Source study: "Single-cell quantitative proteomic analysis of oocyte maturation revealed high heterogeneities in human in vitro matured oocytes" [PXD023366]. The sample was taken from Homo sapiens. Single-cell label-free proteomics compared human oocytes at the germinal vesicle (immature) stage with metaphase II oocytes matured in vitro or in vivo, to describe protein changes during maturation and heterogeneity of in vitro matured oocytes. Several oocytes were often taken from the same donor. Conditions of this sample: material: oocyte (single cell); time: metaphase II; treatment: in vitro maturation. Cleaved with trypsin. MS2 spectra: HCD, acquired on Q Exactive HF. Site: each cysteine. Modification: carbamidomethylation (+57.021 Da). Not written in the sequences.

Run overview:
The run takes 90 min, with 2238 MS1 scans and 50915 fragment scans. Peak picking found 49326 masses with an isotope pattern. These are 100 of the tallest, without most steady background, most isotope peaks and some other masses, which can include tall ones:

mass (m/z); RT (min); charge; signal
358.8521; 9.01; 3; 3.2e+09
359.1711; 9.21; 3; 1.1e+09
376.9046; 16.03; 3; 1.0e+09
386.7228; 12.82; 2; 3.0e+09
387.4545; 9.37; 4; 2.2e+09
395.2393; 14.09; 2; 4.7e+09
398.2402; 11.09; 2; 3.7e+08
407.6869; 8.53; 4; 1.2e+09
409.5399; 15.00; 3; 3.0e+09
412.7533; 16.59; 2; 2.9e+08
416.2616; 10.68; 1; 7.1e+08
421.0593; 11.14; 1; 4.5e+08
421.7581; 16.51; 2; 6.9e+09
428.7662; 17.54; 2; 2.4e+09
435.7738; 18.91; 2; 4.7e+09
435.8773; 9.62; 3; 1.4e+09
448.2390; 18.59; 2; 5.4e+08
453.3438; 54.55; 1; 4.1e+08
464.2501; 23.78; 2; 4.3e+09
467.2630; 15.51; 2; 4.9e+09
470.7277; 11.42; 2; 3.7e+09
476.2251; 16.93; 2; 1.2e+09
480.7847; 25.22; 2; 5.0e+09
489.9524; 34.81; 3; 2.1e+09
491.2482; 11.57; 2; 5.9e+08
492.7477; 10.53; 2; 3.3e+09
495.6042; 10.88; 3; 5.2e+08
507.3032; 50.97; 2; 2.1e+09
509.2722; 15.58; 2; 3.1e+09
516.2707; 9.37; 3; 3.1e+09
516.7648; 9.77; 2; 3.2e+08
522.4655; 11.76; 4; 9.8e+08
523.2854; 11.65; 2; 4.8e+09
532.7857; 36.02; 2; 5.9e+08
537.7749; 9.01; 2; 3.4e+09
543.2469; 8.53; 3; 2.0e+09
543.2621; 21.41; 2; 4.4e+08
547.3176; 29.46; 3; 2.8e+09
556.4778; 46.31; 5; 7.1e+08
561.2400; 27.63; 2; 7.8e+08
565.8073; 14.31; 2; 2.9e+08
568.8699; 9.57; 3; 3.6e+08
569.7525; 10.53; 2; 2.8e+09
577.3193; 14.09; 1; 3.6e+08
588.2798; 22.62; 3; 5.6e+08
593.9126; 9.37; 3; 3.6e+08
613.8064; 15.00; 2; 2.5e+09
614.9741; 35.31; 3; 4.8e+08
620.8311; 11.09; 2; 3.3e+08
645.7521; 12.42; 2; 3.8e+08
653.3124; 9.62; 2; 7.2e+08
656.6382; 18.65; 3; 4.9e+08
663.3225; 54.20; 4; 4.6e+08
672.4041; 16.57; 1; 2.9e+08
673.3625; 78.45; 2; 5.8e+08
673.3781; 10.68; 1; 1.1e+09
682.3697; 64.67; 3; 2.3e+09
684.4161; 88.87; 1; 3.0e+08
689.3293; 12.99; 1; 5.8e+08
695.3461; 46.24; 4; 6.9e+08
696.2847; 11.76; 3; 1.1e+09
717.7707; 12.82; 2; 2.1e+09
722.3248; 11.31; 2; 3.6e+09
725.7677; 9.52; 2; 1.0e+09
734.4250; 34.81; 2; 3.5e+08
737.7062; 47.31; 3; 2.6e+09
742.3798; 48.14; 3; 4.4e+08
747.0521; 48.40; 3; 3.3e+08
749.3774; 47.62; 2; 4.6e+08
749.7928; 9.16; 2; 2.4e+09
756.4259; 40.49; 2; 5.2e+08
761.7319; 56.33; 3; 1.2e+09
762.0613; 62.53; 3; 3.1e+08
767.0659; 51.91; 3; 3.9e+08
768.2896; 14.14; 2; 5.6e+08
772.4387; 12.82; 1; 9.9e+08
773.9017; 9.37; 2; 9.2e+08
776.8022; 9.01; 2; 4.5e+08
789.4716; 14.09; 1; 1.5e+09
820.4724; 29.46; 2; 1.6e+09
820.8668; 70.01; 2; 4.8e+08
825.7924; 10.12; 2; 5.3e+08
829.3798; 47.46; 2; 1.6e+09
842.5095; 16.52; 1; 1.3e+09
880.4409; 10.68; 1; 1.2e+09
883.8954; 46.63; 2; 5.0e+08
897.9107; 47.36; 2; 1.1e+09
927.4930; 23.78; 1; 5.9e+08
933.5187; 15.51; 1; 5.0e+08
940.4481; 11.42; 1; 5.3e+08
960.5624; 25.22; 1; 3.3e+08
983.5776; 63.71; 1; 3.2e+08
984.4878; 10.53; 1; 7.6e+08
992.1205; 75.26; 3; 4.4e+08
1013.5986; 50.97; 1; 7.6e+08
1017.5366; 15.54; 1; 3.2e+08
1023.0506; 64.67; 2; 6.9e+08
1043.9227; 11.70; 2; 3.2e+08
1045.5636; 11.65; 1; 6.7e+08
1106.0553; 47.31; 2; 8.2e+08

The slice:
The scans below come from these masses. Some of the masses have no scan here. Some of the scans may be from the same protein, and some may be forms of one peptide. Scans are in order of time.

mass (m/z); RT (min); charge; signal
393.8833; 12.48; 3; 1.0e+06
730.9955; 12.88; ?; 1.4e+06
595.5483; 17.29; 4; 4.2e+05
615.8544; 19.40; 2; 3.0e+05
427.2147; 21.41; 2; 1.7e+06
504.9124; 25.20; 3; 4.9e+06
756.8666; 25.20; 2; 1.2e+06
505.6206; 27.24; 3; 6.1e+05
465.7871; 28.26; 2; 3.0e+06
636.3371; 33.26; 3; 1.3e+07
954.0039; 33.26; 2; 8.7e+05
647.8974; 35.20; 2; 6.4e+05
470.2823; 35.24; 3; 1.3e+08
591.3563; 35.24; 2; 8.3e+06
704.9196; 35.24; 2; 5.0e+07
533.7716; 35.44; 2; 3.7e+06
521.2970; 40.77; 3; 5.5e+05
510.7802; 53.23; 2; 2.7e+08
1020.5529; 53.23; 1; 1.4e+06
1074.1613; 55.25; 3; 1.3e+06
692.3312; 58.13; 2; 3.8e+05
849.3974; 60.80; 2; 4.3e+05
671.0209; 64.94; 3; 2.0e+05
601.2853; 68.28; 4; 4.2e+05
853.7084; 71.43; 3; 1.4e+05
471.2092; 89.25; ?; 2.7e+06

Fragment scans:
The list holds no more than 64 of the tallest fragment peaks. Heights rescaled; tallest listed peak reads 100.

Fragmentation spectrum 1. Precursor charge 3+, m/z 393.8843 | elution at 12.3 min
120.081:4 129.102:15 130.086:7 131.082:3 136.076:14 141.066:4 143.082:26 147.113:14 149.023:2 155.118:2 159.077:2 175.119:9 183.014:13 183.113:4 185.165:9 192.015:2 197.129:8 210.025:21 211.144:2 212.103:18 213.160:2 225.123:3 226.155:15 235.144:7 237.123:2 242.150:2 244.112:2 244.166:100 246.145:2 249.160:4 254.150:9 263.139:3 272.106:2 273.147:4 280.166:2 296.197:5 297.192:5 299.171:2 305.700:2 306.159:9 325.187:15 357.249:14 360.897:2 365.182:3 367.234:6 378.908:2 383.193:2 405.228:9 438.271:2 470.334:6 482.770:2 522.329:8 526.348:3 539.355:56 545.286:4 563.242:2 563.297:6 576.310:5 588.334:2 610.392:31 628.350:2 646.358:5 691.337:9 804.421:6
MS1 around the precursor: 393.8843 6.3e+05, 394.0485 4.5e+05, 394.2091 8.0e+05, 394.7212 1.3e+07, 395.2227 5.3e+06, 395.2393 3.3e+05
Ranked matches:
1. IYVIDSADRK	likely
From: ADP-ribosylation factor-like protein 3 (ARL3, P36405), if the peptide is right
Fragment annotation: 129.102 [y(1)-H2O], 147.113 [y(1)], 136.076 [Y immonium], 691.337 [y(6)], 130.086 [y(1)-NH3], 804.421 [y(7)], 576.310 [y(5)], 249.160 [a(2)]

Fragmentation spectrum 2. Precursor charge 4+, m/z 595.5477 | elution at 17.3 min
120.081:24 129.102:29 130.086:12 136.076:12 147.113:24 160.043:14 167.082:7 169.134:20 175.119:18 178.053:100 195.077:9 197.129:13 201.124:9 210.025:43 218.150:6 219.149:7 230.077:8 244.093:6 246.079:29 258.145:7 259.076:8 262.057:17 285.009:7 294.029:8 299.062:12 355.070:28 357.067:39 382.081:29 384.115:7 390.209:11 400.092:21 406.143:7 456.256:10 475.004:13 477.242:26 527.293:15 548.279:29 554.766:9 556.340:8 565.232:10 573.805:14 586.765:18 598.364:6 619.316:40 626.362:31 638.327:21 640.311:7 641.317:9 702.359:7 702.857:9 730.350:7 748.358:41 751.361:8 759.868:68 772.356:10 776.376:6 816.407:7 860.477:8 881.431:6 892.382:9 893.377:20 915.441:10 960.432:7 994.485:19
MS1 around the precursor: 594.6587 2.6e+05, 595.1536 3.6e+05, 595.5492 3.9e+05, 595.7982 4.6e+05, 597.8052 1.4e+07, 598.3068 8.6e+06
Ranked matches:
1. RAIDAVPHGTQEQDIEAASSQR	near certain
From: Protein PAT1 homolog 2 (PATL2, C9JE40)
Fragment annotation: 759.868 [b(14)++], 748.358 [y(7)], 619.316 [y(6)], 626.362 [b(6)], 548.279 [y(5)], 477.242 [y(4)], 638.327 [b(12)++], 175.119 [y(1)], 527.293 [b(5)], 573.805 [b(11)++], 390.209 [y(3)], 456.256 [b(4)], 702.857 [b(13)++ iso1], 860.477 [b(8)], 751.361 [b(14)-NH3++], 702.359 [b(13)++], 816.407 [b(15)++], 730.350 [y(7)-H2O], 598.364 [a(6)]

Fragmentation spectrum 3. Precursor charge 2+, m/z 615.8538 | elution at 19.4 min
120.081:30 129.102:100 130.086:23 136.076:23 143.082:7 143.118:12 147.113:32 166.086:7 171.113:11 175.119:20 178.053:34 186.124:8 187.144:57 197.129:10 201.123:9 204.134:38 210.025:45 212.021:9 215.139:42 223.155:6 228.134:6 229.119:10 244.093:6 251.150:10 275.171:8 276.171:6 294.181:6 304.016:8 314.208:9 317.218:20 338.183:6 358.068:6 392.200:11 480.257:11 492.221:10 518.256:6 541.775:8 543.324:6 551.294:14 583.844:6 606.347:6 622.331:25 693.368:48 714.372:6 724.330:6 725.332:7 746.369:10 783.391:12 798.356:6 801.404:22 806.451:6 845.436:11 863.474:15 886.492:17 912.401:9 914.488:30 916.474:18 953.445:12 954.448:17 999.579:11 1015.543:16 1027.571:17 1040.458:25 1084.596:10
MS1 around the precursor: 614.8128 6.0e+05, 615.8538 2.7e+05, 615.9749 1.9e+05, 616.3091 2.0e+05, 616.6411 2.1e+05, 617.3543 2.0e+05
Ranked matches:
1. RLCAAAASILGK	very likely
From: D-dopachrome decarboxylase (DDT, P30046) (or a close relative)
Fragment annotation: 129.102 [y(1)-H2O], 204.134 [y(2)], 147.113 [y(1)], 914.488 [b(9)], 130.086 [y(1)-NH3], 801.404 [b(8)], 317.218 [y(3)], 886.492 [a(9)], 1027.571 [b(10)], 783.391 [b(8)-H2O], 999.579 [a(10)], 392.200 [b(8)-H2O++], 1084.596 [b(11)], 314.208 [int(SIL)], 186.124 [y(2)-H2O], 714.372 [b(7)]

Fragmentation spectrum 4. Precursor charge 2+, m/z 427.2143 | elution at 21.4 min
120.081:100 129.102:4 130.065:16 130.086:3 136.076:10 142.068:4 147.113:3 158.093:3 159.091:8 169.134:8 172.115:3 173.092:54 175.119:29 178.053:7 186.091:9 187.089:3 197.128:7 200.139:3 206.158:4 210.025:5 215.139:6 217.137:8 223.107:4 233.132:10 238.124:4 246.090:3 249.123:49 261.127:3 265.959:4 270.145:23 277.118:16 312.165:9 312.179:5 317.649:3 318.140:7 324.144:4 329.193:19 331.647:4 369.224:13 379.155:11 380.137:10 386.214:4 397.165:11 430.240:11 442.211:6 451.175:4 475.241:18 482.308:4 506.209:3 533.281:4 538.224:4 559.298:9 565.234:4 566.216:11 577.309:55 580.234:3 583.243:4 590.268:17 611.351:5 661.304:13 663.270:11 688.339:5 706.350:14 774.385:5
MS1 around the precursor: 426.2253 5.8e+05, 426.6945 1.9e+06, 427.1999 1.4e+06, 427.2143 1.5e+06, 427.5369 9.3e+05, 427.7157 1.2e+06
Ranked matches:
1. FEFTPGR	near certain
From: Serine/threonine-protein kinase OSR1 (OXSR1, O95747) (or a close relative)
Fragment annotation: 120.081 [F immonium], 577.309 [y(5)], 249.123 [a(2)], 175.119 [y(1)], 329.193 [y(3)], 277.118 [b(2)], 706.350 [y(6)], 661.304 [b(6)-H2O], 430.240 [y(4)], 312.165 [y(3)-NH3], 559.298 [y(5)-H2O], 688.339 [y(6)-H2O], 158.093 [y(1)-NH3]
Looks chimeric with: M(+15.99)IMNLADYHR/3 at m/z 427.20, with 261.127 [b(2)], 312.179 [y(2)], 475.241 [y(3)], 506.209 [b(4)], 590.268 [y(4)], 774.385 [y(6)]

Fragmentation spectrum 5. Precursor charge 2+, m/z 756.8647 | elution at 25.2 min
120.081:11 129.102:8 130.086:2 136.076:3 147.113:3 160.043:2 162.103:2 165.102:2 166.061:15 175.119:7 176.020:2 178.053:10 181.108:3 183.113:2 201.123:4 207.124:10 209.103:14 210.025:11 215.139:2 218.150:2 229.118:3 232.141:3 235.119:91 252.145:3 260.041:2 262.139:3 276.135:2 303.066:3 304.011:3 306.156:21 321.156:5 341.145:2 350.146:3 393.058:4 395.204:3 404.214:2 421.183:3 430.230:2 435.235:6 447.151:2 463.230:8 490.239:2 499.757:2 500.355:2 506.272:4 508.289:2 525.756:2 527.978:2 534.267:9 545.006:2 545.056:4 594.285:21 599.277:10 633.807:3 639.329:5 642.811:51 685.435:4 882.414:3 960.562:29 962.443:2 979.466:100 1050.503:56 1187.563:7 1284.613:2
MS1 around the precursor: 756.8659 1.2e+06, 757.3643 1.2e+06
Ranked matches:
1. IDPHAPNEMLYGR	near certain
From: Glutathione S-transferase LANCL1 (LANCL1, O43813)
Fragment annotation: 979.466 [y(8)], 235.119 [int(PH)], 1050.503 [y(9)], 642.811 [y(11)++], 594.285 [y(10)++], 306.156 [int(PHA)], 209.103 [int(HA)], 207.124 [int(PH-CO)], 534.267 [b(5)], 463.230 [b(4)], 175.119 [y(1)], 1187.563 [y(10)], 435.235 [a(4)], 639.329 [y(5)], 506.272 [a(5)], 201.123 [a(2)], 350.146 [int(DPH)], 421.183 [int(DPHA)], 181.108 [int(HA-CO)], 882.414 [y(7)], 395.204 [y(3)], 136.076 [Y immonium], 232.141 [y(2)], 633.807 [y(11)-H2O++], 229.118 [b(2)], 1284.613 [y(11)], 962.443 [y(8)-NH3], 490.239 [y(8)++], 341.145 [int(PNE)], 508.289 [y(4)], 525.756 [y(9)++]

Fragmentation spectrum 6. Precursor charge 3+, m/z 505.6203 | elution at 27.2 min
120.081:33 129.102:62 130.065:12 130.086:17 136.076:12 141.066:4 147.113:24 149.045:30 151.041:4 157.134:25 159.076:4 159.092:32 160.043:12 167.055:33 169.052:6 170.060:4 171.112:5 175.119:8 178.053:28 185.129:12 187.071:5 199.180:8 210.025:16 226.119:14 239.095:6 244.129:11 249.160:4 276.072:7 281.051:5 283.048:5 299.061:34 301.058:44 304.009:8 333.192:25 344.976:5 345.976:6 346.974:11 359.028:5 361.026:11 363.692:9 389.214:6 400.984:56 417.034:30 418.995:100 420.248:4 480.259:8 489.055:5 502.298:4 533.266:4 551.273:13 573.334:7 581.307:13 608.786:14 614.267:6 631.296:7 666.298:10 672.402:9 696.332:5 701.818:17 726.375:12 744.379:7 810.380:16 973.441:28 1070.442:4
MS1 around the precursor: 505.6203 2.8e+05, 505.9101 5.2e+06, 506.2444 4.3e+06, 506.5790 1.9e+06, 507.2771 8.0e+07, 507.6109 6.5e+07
Ranked matches:
1. QHGPPNIVVAIAGNK	very likely
From: Ras-related protein Rab-22A (RAB22A, Q9UL26)
Fragment annotation: 129.102 [y(1)-H2O], 147.113 [y(1)], 130.086 [y(1)-NH3], 726.375 [b(7)-H2O], 244.129 [y(2)-NH3], 672.402 [y(7)], 363.692 [b(7)-H2O++], 631.296 [b(6)], 744.379 [b(7)], 573.334 [y(6)], 389.214 [y(4)], 614.267 [b(6)-NH3], 502.298 [y(5)]
Looks chimeric with: IADDKYNDTFWK/3 at m/z 505.91, with 185.129 [b(2)], 333.192 [y(2)], 480.259 [y(3)], 581.307 [y(4)], 696.332 [y(5)], 810.380 [y(6)], 973.441 [y(7)]

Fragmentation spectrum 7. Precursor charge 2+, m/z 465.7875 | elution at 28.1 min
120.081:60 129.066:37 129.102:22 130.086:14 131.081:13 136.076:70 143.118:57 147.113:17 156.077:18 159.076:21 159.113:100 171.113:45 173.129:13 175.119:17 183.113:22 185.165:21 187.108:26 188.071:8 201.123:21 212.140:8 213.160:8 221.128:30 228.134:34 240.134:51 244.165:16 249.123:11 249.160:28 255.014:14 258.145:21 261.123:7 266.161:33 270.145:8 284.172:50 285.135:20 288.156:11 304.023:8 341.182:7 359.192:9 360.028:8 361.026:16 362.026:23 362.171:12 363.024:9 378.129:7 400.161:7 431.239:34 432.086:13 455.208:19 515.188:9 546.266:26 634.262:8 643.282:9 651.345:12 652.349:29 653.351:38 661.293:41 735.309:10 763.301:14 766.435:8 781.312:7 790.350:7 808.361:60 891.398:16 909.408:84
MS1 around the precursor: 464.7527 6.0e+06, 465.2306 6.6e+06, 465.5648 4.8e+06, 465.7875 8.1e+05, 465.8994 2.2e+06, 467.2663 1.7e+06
Ranked matches:
1. LVTPYIPK	very likely
From: Protein PAT1 homolog 2 (PATL2, C9JE40)
Fragment annotation: 136.076 [Y immonium], 129.102 [y(1)-H2O], 185.165 [a(2)], 147.113 [y(1)], 244.165 [y(2)], 130.086 [y(1)-NH3], 766.435 [b(7)-H2O], 213.160 [b(2)]

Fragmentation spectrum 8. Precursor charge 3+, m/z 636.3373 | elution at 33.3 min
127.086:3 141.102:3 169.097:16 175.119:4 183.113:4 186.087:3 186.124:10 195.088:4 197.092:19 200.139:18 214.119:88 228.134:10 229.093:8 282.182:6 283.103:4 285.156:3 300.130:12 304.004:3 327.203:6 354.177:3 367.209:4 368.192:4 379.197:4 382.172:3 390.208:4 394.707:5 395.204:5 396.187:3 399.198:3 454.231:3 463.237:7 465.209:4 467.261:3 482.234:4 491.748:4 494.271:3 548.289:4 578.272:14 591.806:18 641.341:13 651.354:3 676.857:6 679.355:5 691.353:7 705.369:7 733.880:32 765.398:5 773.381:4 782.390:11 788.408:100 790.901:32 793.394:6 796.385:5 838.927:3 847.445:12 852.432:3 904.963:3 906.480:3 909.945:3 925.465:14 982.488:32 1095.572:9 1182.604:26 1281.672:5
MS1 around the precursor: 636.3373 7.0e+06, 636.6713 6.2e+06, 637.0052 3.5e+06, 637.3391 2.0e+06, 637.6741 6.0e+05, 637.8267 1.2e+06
Ranked matches:
1. VNINGGAVSLGHPIGMSGAR	near certain
From: Acetyl-CoA acetyltransferase, mitochondrial (ACAT1, P24752)
Fragment annotation: 788.408 [y(8)], 214.119 [b(2)], 790.901 [y(17)++], 733.880 [y(16)++], 982.488 [y(10)], 1182.604 [y(12)], 197.092 [b(2)-NH3], 591.806 [y(12)++], 200.139 [int(NI-CO)], 578.272 [y(6)], 925.465 [y(9)], 641.341 [y(13)++], 847.445 [y(18)++], 300.130 [int(NGGA)], 782.390 [y(17)-NH3++], 186.124 [a(2)], 228.134 [int(NI)], 1095.572 [y(11)], 229.093 [int(NGG)], 705.369 [y(15)++], 463.237 [y(9)++], 691.353 [y(7)], 676.857 [y(14)++], 327.203 [b(3)], 1281.672 [y(13)], 395.204 [int(SLGH)], 394.707 [y(8)++], 491.748 [y(10)++], 390.208 [y(4)], 195.088 [int(GH)], 548.289 [y(11)++], 175.119 [y(1)], 186.087 [int(GGA)], 399.198 [int(NING)], 285.156 [int(ING)], 838.927 [y(18)-NH3++], 454.231 [y(9)-H2O++]

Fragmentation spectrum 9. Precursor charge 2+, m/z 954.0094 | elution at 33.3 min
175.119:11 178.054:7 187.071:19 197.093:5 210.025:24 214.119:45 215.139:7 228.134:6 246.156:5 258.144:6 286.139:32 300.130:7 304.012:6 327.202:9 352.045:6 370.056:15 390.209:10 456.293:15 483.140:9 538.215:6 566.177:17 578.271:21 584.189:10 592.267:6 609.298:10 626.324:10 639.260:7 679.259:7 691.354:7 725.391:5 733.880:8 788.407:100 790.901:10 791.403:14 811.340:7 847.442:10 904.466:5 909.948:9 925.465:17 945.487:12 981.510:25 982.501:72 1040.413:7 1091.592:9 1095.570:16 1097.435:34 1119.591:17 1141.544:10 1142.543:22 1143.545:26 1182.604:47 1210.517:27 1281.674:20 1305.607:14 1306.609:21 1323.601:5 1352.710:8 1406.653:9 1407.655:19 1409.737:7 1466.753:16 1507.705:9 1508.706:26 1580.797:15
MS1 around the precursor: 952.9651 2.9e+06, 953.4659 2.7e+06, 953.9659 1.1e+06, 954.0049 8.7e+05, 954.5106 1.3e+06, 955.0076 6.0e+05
Same neutral mass as scan 8, at another charge and at about the same time. Shared peaks include that scan's y(8), y(9), y(11), y(12), y(13), y(16)++, y(17)++ and y(18)++.
Ranked matches:
1. VNINGGAVSLGHPIGMSGAR	very likely
From: Acetyl-CoA acetyltransferase, mitochondrial (ACAT1, P24752)
Fragment annotation: 788.407 [y(8)], 1182.604 [y(12)], 214.119 [b(2)], 578.271 [y(6)], 1281.674 [y(13)], 925.465 [y(9)], 1119.591 [b(12)], 1095.570 [y(11)], 1466.753 [y(16)], 1580.797 [y(17)], 791.403 [y(17)++ iso1], 945.487 [parent-NH3++], 175.119 [y(1)], 790.901 [y(17)++], 626.324 [b(7)], 390.209 [y(4)], 609.298 [b(7)-NH3], 847.442 [y(18)++], 1091.592 [a(12)], 327.202 [b(3)], 733.880 [y(16)++], 1352.710 [y(14)], 300.130 [int(NGGA)], 691.354 [y(7)], 1409.737 [y(15)], 258.144 [int(AVS)], 228.134 [int(NI)], 904.466 [y(19)++], 246.156 [y(2)], 725.391 [b(8)], 197.093 [b(2)-NH3]
Looks chimeric with: GEVITTYCPANNEPIAR/2 at m/z 952.97, with 187.071 [b(2)], 286.139 [b(3)], 456.293 [y(4)], 981.510 [y(9)], 1141.544 [y(10)]

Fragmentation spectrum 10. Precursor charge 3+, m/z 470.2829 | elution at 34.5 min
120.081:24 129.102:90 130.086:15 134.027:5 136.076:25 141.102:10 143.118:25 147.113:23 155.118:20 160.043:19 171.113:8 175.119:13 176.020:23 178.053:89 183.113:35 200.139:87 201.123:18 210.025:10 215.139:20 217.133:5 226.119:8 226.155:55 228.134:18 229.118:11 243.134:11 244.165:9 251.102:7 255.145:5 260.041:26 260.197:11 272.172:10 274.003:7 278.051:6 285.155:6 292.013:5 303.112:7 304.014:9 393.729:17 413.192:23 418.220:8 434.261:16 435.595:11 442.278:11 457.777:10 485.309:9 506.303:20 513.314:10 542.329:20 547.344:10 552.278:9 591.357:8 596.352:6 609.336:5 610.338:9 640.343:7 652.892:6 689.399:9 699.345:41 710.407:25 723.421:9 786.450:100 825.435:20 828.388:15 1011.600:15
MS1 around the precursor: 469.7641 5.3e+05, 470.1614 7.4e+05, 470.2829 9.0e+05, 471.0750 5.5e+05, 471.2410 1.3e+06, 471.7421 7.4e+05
Ranked matches:
1. NLGIPKPFGPQIK	near certain
From: Inactive protein-arginine deiminase type-6 (PADI6, Q6TGC4)
Fragment annotation: 786.450 [y(7)], 129.102 [y(1)-H2O], 200.139 [a(2)], 120.081 [F immonium], 147.113 [y(1)], 506.303 [y(9)++], 542.329 [y(5)], 228.134 [b(2)], 393.729 [y(7)++], 434.261 [b(8)++], 130.086 [y(1)-NH3], 1011.600 [y(9)], 260.197 [y(2)], 457.777 [y(8)++], 689.399 [y(6)], 485.309 [y(4)], 591.357 [y(11)++], 640.343 [int(PFGPQI)], 285.155 [b(3)]

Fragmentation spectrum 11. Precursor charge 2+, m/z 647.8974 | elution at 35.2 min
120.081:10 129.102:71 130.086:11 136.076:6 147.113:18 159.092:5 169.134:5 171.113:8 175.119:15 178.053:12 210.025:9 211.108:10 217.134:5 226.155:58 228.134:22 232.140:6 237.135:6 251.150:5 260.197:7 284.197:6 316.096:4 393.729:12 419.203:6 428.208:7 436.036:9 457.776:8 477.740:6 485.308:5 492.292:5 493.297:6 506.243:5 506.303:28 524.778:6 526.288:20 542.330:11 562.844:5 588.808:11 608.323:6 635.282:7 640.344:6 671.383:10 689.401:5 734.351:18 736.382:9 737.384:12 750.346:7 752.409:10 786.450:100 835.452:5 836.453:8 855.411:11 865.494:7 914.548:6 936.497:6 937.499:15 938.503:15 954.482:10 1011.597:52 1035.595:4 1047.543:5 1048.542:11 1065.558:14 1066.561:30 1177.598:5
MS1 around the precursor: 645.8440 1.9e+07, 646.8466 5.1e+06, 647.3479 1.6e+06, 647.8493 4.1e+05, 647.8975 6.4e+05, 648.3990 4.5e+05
Against scan 10, this peptide measures about 114.05 Da lighter. Shared peaks include that scan's y(4), y(5), y(6), y(7), y(7)++, y(8)++, y(9) and y(9)++. Shifted by that mass: scan 10's b(3) to 171.113 (b(2) here).
Ranked matches:
1. LGIPKPFGPQIK	near certain
From: Inactive protein-arginine deiminase type-6 (PADI6, Q6TGC4)
Fragment annotation: 786.450 [y(7)], 129.102 [y(1)-H2O], 1011.597 [y(9)], 506.303 [y(9)++], 147.113 [y(1)], 393.729 [y(7)++], 130.086 [y(1)-NH3], 542.330 [y(5)], 120.081 [F immonium], 457.776 [y(8)++], 171.113 [b(2)], 260.197 [y(2)], 914.548 [y(8)], 640.344 [int(PFGPQI)], 284.197 [b(3)], 485.308 [y(4)], 689.401 [y(6)], 562.844 [y(10)++], 1035.595 [b(10)]

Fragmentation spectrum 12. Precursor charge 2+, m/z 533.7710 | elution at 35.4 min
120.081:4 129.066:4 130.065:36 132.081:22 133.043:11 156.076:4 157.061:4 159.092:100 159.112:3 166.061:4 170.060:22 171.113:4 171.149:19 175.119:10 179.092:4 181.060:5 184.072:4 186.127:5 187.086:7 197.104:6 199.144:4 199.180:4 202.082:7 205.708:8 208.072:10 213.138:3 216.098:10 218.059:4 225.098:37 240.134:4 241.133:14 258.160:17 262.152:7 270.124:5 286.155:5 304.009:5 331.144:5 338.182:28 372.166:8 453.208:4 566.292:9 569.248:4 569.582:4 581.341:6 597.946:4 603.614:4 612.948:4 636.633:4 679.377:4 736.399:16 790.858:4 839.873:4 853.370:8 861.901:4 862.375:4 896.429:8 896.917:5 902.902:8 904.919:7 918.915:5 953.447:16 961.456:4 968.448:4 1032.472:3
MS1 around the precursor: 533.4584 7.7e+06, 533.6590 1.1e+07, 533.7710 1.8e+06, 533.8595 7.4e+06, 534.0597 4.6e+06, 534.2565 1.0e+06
Ranked matches:
1. LGCGLLDYR	near certain
From: Presequence protease, mitochondrial (PITRM1, Q5JRX3)
Fragment annotation: 338.182 [y(2)], 953.447 [y(8)], 736.399 [y(6)], 133.043 [C(cam) immonium], 175.119 [y(1)], 566.292 [y(4)], 896.429 [y(7)], 331.144 [b(3)], 679.377 [y(5)], 453.208 [y(3)], 171.113 [b(2)]

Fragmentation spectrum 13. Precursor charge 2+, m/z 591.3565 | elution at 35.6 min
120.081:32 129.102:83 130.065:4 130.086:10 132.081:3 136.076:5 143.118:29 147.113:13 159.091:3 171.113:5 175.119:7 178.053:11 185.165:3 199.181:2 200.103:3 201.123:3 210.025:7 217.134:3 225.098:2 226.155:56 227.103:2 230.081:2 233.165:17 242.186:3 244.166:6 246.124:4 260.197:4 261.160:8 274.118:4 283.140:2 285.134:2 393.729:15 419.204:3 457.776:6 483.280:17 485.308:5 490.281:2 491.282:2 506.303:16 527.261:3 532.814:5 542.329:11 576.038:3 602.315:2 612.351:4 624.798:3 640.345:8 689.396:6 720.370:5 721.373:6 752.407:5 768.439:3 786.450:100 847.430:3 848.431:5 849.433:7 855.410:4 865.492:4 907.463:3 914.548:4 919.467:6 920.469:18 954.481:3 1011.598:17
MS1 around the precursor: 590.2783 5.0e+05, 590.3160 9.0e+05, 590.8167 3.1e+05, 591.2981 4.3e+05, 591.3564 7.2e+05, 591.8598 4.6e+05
Compared with scan 11, this peptide measures about 113.08 Da lighter. Shared peaks include scan 11's y(5), y(6), y(7), y(7)++, y(8), y(8)++, y(9) and y(9)++. Moved by the same mass: that scan's b(3) to 171.113 (b(2) here).
Ranked matches:
1. GIPKPFGPQIK	near certain
From: Inactive protein-arginine deiminase type-6 (PADI6, Q6TGC4)
Fragment annotation: 786.450 [y(7)], 129.102 [y(1)-H2O], 226.155 [int(PK)], 120.081 [F immonium], 143.118 [a(2)], 1011.598 [y(9)], 506.303 [y(9)++], 393.729 [y(7)++], 147.113 [y(1)], 542.329 [y(5)], 130.086 [y(1)-NH3], 640.345 [int(PFGPQI)], 457.776 [y(8)++], 689.396 [y(6)], 171.113 [b(2)], 485.308 [y(4)], 914.548 [y(8)], 260.197 [y(2)], 527.261 [int(PFGPQ)], 242.186 [y(2)-H2O], 283.140 [int(GPQ)]

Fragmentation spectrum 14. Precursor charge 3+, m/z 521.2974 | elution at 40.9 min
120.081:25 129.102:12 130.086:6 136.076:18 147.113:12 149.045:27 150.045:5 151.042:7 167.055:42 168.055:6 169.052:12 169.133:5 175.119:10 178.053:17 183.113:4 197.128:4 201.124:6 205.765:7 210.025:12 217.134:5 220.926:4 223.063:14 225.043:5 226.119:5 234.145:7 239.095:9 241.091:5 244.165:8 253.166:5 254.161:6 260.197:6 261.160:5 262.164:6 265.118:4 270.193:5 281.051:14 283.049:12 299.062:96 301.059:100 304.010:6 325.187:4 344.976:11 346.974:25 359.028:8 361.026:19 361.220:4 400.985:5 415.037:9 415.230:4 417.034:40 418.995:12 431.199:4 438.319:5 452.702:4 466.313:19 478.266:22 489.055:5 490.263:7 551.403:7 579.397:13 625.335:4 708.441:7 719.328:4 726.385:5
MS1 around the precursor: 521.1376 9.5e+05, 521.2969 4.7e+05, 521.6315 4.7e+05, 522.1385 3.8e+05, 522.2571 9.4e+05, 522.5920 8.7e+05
Ranked matches:
1. IRPVIEQTFPFSK	near certain
From: NAD(P)H oxidoreductase RTN4IP1, mitochondrial (RTN4IP1, Q8WWV3)
Fragment annotation: 120.081 [F immonium], 478.266 [y(4)], 466.313 [b(4)], 579.397 [b(5)], 147.113 [y(1)], 129.102 [y(1)-H2O], 175.119 [b(3)-H2O++], 708.441 [b(6)], 551.403 [a(5)], 234.145 [y(2)], 130.086 [y(1)-NH3], 726.385 [y(6)], 253.166 [b(2)-NH3], 438.319 [a(4)], 270.193 [b(2)], 625.335 [y(5)]

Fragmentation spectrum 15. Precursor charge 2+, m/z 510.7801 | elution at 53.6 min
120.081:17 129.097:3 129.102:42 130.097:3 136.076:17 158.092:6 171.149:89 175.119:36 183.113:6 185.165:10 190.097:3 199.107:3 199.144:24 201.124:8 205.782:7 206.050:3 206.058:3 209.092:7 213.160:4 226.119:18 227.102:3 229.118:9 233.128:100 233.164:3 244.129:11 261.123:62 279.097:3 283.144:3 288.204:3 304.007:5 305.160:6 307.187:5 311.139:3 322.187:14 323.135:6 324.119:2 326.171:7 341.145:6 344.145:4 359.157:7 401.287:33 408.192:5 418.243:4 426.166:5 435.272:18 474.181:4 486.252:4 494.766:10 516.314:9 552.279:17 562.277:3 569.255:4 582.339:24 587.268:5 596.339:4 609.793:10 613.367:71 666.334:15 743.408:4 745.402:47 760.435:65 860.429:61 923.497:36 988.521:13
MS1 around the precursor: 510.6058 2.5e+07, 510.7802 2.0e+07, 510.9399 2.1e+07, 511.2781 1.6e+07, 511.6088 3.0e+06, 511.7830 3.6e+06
Ranked matches:
1. PYFPDLLR	near certain
From: Inactive protein-arginine deiminase type-6 (PADI6, Q6TGC4)
Fragment annotation: 233.128 [a(2)], 613.367 [y(5)], 760.435 [y(6)], 261.123 [b(2)], 923.497 [y(7)], 175.119 [y(1)], 401.287 [y(3)], 136.076 [Y immonium], 120.081 [F immonium], 229.118 [int(DL)], 516.314 [y(4)], 201.124 [int(DL-CO)], 326.171 [int(PDL)], 158.092 [y(1)-NH3], 307.187 [y(5)++], 408.192 [b(3)], 596.339 [y(5)-NH3], 743.408 [y(6)-NH3], 283.144 [int(YF-CO)], 311.139 [int(YF)], 288.204 [y(2)]

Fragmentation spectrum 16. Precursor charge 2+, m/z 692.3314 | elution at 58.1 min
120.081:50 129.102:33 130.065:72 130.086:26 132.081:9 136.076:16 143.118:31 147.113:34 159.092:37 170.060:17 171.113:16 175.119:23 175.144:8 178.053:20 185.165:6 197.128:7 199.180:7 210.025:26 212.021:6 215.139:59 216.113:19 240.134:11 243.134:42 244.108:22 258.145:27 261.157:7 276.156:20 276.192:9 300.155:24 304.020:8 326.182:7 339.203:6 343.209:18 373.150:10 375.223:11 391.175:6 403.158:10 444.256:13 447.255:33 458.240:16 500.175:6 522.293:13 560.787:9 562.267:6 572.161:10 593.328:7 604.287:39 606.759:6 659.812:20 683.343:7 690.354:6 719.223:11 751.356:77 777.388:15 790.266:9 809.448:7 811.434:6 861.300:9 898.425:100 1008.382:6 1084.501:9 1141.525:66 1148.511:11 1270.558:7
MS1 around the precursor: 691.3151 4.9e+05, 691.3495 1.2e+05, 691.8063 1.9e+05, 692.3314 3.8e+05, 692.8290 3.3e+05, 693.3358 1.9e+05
Ranked matches:
1. LEGWFFCTPAR	near certain
From: Sphingolipid delta(4)-desaturase/C4-monooxygenase DES2 (DEGS2, Q6QHC5)
Fragment annotation: 898.425 [y(7)], 751.356 [y(6)], 1141.525 [y(9)], 215.139 [a(2)], 120.081 [F immonium], 243.134 [b(2)], 604.287 [y(5)], 159.092 [W immonium], 300.155 [b(3)], 175.119 [y(1)], 244.108 [int(GW)], 216.113 [int(GW-CO)], 343.209 [y(3)], 444.256 [y(4)], 373.150 [int(EGW)], 1084.501 [y(8)], 1270.558 [y(10)], 326.182 [y(3)-NH3], 391.175 [int(GWF)]

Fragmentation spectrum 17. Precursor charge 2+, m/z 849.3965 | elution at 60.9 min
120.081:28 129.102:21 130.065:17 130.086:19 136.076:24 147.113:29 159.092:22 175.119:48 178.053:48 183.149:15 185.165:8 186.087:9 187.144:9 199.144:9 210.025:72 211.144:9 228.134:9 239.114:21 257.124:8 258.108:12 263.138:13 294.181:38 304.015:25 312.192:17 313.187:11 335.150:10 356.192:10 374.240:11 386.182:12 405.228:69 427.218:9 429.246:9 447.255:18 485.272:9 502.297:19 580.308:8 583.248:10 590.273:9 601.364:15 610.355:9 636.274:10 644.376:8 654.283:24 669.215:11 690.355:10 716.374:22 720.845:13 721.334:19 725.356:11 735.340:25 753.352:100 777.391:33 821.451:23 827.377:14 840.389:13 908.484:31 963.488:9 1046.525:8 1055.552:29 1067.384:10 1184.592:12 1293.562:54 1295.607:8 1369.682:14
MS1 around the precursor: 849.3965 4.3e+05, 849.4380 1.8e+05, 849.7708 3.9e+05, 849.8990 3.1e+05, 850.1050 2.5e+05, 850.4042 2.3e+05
Ranked matches: no confident match

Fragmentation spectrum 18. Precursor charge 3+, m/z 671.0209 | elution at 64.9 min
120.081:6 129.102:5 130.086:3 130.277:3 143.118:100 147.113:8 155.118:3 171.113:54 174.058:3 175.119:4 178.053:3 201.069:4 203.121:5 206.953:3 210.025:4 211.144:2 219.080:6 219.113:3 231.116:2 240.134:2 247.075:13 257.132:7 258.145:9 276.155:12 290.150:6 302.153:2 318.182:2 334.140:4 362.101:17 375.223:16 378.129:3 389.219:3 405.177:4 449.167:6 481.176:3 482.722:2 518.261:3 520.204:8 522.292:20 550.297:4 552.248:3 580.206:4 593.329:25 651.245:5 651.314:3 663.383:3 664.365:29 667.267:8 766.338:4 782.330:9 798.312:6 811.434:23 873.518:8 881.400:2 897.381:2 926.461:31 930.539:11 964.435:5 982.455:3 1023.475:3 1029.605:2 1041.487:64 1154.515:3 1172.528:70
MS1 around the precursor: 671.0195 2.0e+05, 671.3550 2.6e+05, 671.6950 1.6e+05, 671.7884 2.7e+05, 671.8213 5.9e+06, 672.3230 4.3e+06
Ranked matches:
1. HVTEEADVTVGPLIFLDR	very likely
From: Zona pellucida sperm-binding protein 3 (ZP3, P21754)
Fragment annotation: 664.365 [y(12)-NH3++], 930.539 [y(8)], 782.330 [b(7)], 873.518 [y(7)], 120.081 [F immonium], 964.435 [b(9)-H2O], 175.119 [y(1)], 550.297 [y(4)], 663.383 [y(5)], 982.455 [b(9)], 482.722 [b(9)-H2O++], 881.400 [b(8)], 1029.605 [y(9)]
Looks chimeric with: AVMDDFAAFVEK/2 at m/z 671.82, with 147.113 [y(1)], 171.113 [b(2)], 276.155 [y(2)], 302.153 [b(3)], 375.223 [y(3)], 522.292 [y(4)], 593.329 [y(5)], 811.434 [y(7)], 926.461 [y(8)], 1041.487 [y(9)], 1172.528 [y(10)]

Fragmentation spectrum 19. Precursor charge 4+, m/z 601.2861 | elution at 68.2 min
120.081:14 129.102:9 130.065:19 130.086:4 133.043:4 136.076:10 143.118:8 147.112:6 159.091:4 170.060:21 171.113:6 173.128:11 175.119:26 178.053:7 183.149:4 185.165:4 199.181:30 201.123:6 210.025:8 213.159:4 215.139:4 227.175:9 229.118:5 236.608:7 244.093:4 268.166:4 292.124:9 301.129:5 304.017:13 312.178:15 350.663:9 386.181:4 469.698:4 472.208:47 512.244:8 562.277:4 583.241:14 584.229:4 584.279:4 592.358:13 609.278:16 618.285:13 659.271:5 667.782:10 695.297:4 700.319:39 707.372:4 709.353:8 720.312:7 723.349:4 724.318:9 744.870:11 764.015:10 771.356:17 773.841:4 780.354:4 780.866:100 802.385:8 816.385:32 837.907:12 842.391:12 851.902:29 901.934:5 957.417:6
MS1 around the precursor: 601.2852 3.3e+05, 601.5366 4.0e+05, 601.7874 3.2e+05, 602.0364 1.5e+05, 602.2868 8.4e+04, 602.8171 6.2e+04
Ranked matches: no confident match

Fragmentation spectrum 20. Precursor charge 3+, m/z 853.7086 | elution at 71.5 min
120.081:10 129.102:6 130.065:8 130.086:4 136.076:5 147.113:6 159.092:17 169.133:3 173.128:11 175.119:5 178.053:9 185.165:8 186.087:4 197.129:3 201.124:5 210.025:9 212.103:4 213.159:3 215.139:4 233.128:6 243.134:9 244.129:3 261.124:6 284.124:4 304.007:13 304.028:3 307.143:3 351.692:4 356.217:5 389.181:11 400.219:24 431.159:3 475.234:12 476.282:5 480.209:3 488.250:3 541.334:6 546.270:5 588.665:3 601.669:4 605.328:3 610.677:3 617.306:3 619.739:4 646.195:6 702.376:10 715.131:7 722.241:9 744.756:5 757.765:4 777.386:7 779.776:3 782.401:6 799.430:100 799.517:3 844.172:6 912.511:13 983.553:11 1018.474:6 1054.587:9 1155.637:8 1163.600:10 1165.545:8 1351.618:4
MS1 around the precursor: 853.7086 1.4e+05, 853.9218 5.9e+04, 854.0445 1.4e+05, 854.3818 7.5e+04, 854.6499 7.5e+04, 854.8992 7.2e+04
Ranked matches:
1. ANCSDNEFTQALTAAIPPESLTR plus an iron(III) ion in place of three protons (+52.911 Da), site not determined	very likely
From: MICOS complex subunit MIC60 (IMMT, Q16891)
Fragment annotation: 799.430 [y(7)], 400.219 [y(7)++], 912.511 [y(8)], 173.128 [int(SL-CO)], 983.553 [y(9)], 120.081 [F immonium], 702.376 [y(6)], 1054.587 [y(10)], 1155.637 [y(11)], 715.131 [b(6)], 844.172 [b(7)], 782.401 [y(7)-NH3], 201.124 [int(SL)], 175.119 [y(1)], 476.282 [y(4)], 351.692 [y(6)++], 215.139 [int(LT)], 186.087 [b(2)], 244.129 [int(TAA)], 197.129 [int(LT-H2O)], 605.328 [y(5)]

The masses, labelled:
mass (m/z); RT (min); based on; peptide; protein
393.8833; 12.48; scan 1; IYVIDSADRK (uncertain); ARL3, if the peptide is right
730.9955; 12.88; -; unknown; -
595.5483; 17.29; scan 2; RAIDAVPHGTQEQDIEAASSQR; PATL2
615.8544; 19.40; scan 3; RLCAAAASILGK; DDT (or a close relative)
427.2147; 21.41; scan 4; FEFTPGR; OXSR1 (or a close relative)
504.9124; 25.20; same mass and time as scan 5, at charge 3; IDPHAPNEMLYGR; LANCL1
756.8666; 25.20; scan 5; IDPHAPNEMLYGR; LANCL1
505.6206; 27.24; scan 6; QHGPPNIVVAIAGNK; RAB22A
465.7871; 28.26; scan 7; LVTPYIPK; PATL2
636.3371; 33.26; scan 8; VNINGGAVSLGHPIGMSGAR; ACAT1
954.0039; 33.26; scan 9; VNINGGAVSLGHPIGMSGAR; ACAT1
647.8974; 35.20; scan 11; LGIPKPFGPQIK; PADI6
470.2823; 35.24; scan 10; NLGIPKPFGPQIK; PADI6
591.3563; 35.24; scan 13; GIPKPFGPQIK; PADI6
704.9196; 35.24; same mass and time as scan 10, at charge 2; NLGIPKPFGPQIK; PADI6
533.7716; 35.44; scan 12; LGCGLLDYR; PITRM1
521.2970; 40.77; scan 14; IRPVIEQTFPFSK; RTN4IP1
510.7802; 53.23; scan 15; PYFPDLLR; PADI6
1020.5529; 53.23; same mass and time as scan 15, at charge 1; PYFPDLLR; PADI6
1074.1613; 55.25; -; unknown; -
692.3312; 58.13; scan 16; LEGWFFCTPAR; DEGS2
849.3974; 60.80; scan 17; unknown; -
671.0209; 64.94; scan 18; HVTEEADVTVGPLIFLDR; ZP3
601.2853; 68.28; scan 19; unknown; -
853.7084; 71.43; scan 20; ANCSDNEFTQALTAAIPPESLTR with an iron(III) ion in place of three protons (+52.911 Da); the site is not settled; IMMT
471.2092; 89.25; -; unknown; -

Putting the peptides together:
- Scans 2 and 7: 2 peptides of Protein PAT1 homolog 2 (PATL2, C9JE40). These scans cover residues 246-253 and 280-301 of its 543 residues.
- Scans 10, 11, 13 and 15: 4 peptides of Inactive protein-arginine deiminase type-6 (PADI6, Q6TGC4). These scans cover residues 612-619 and 626-638 of its 694 residues.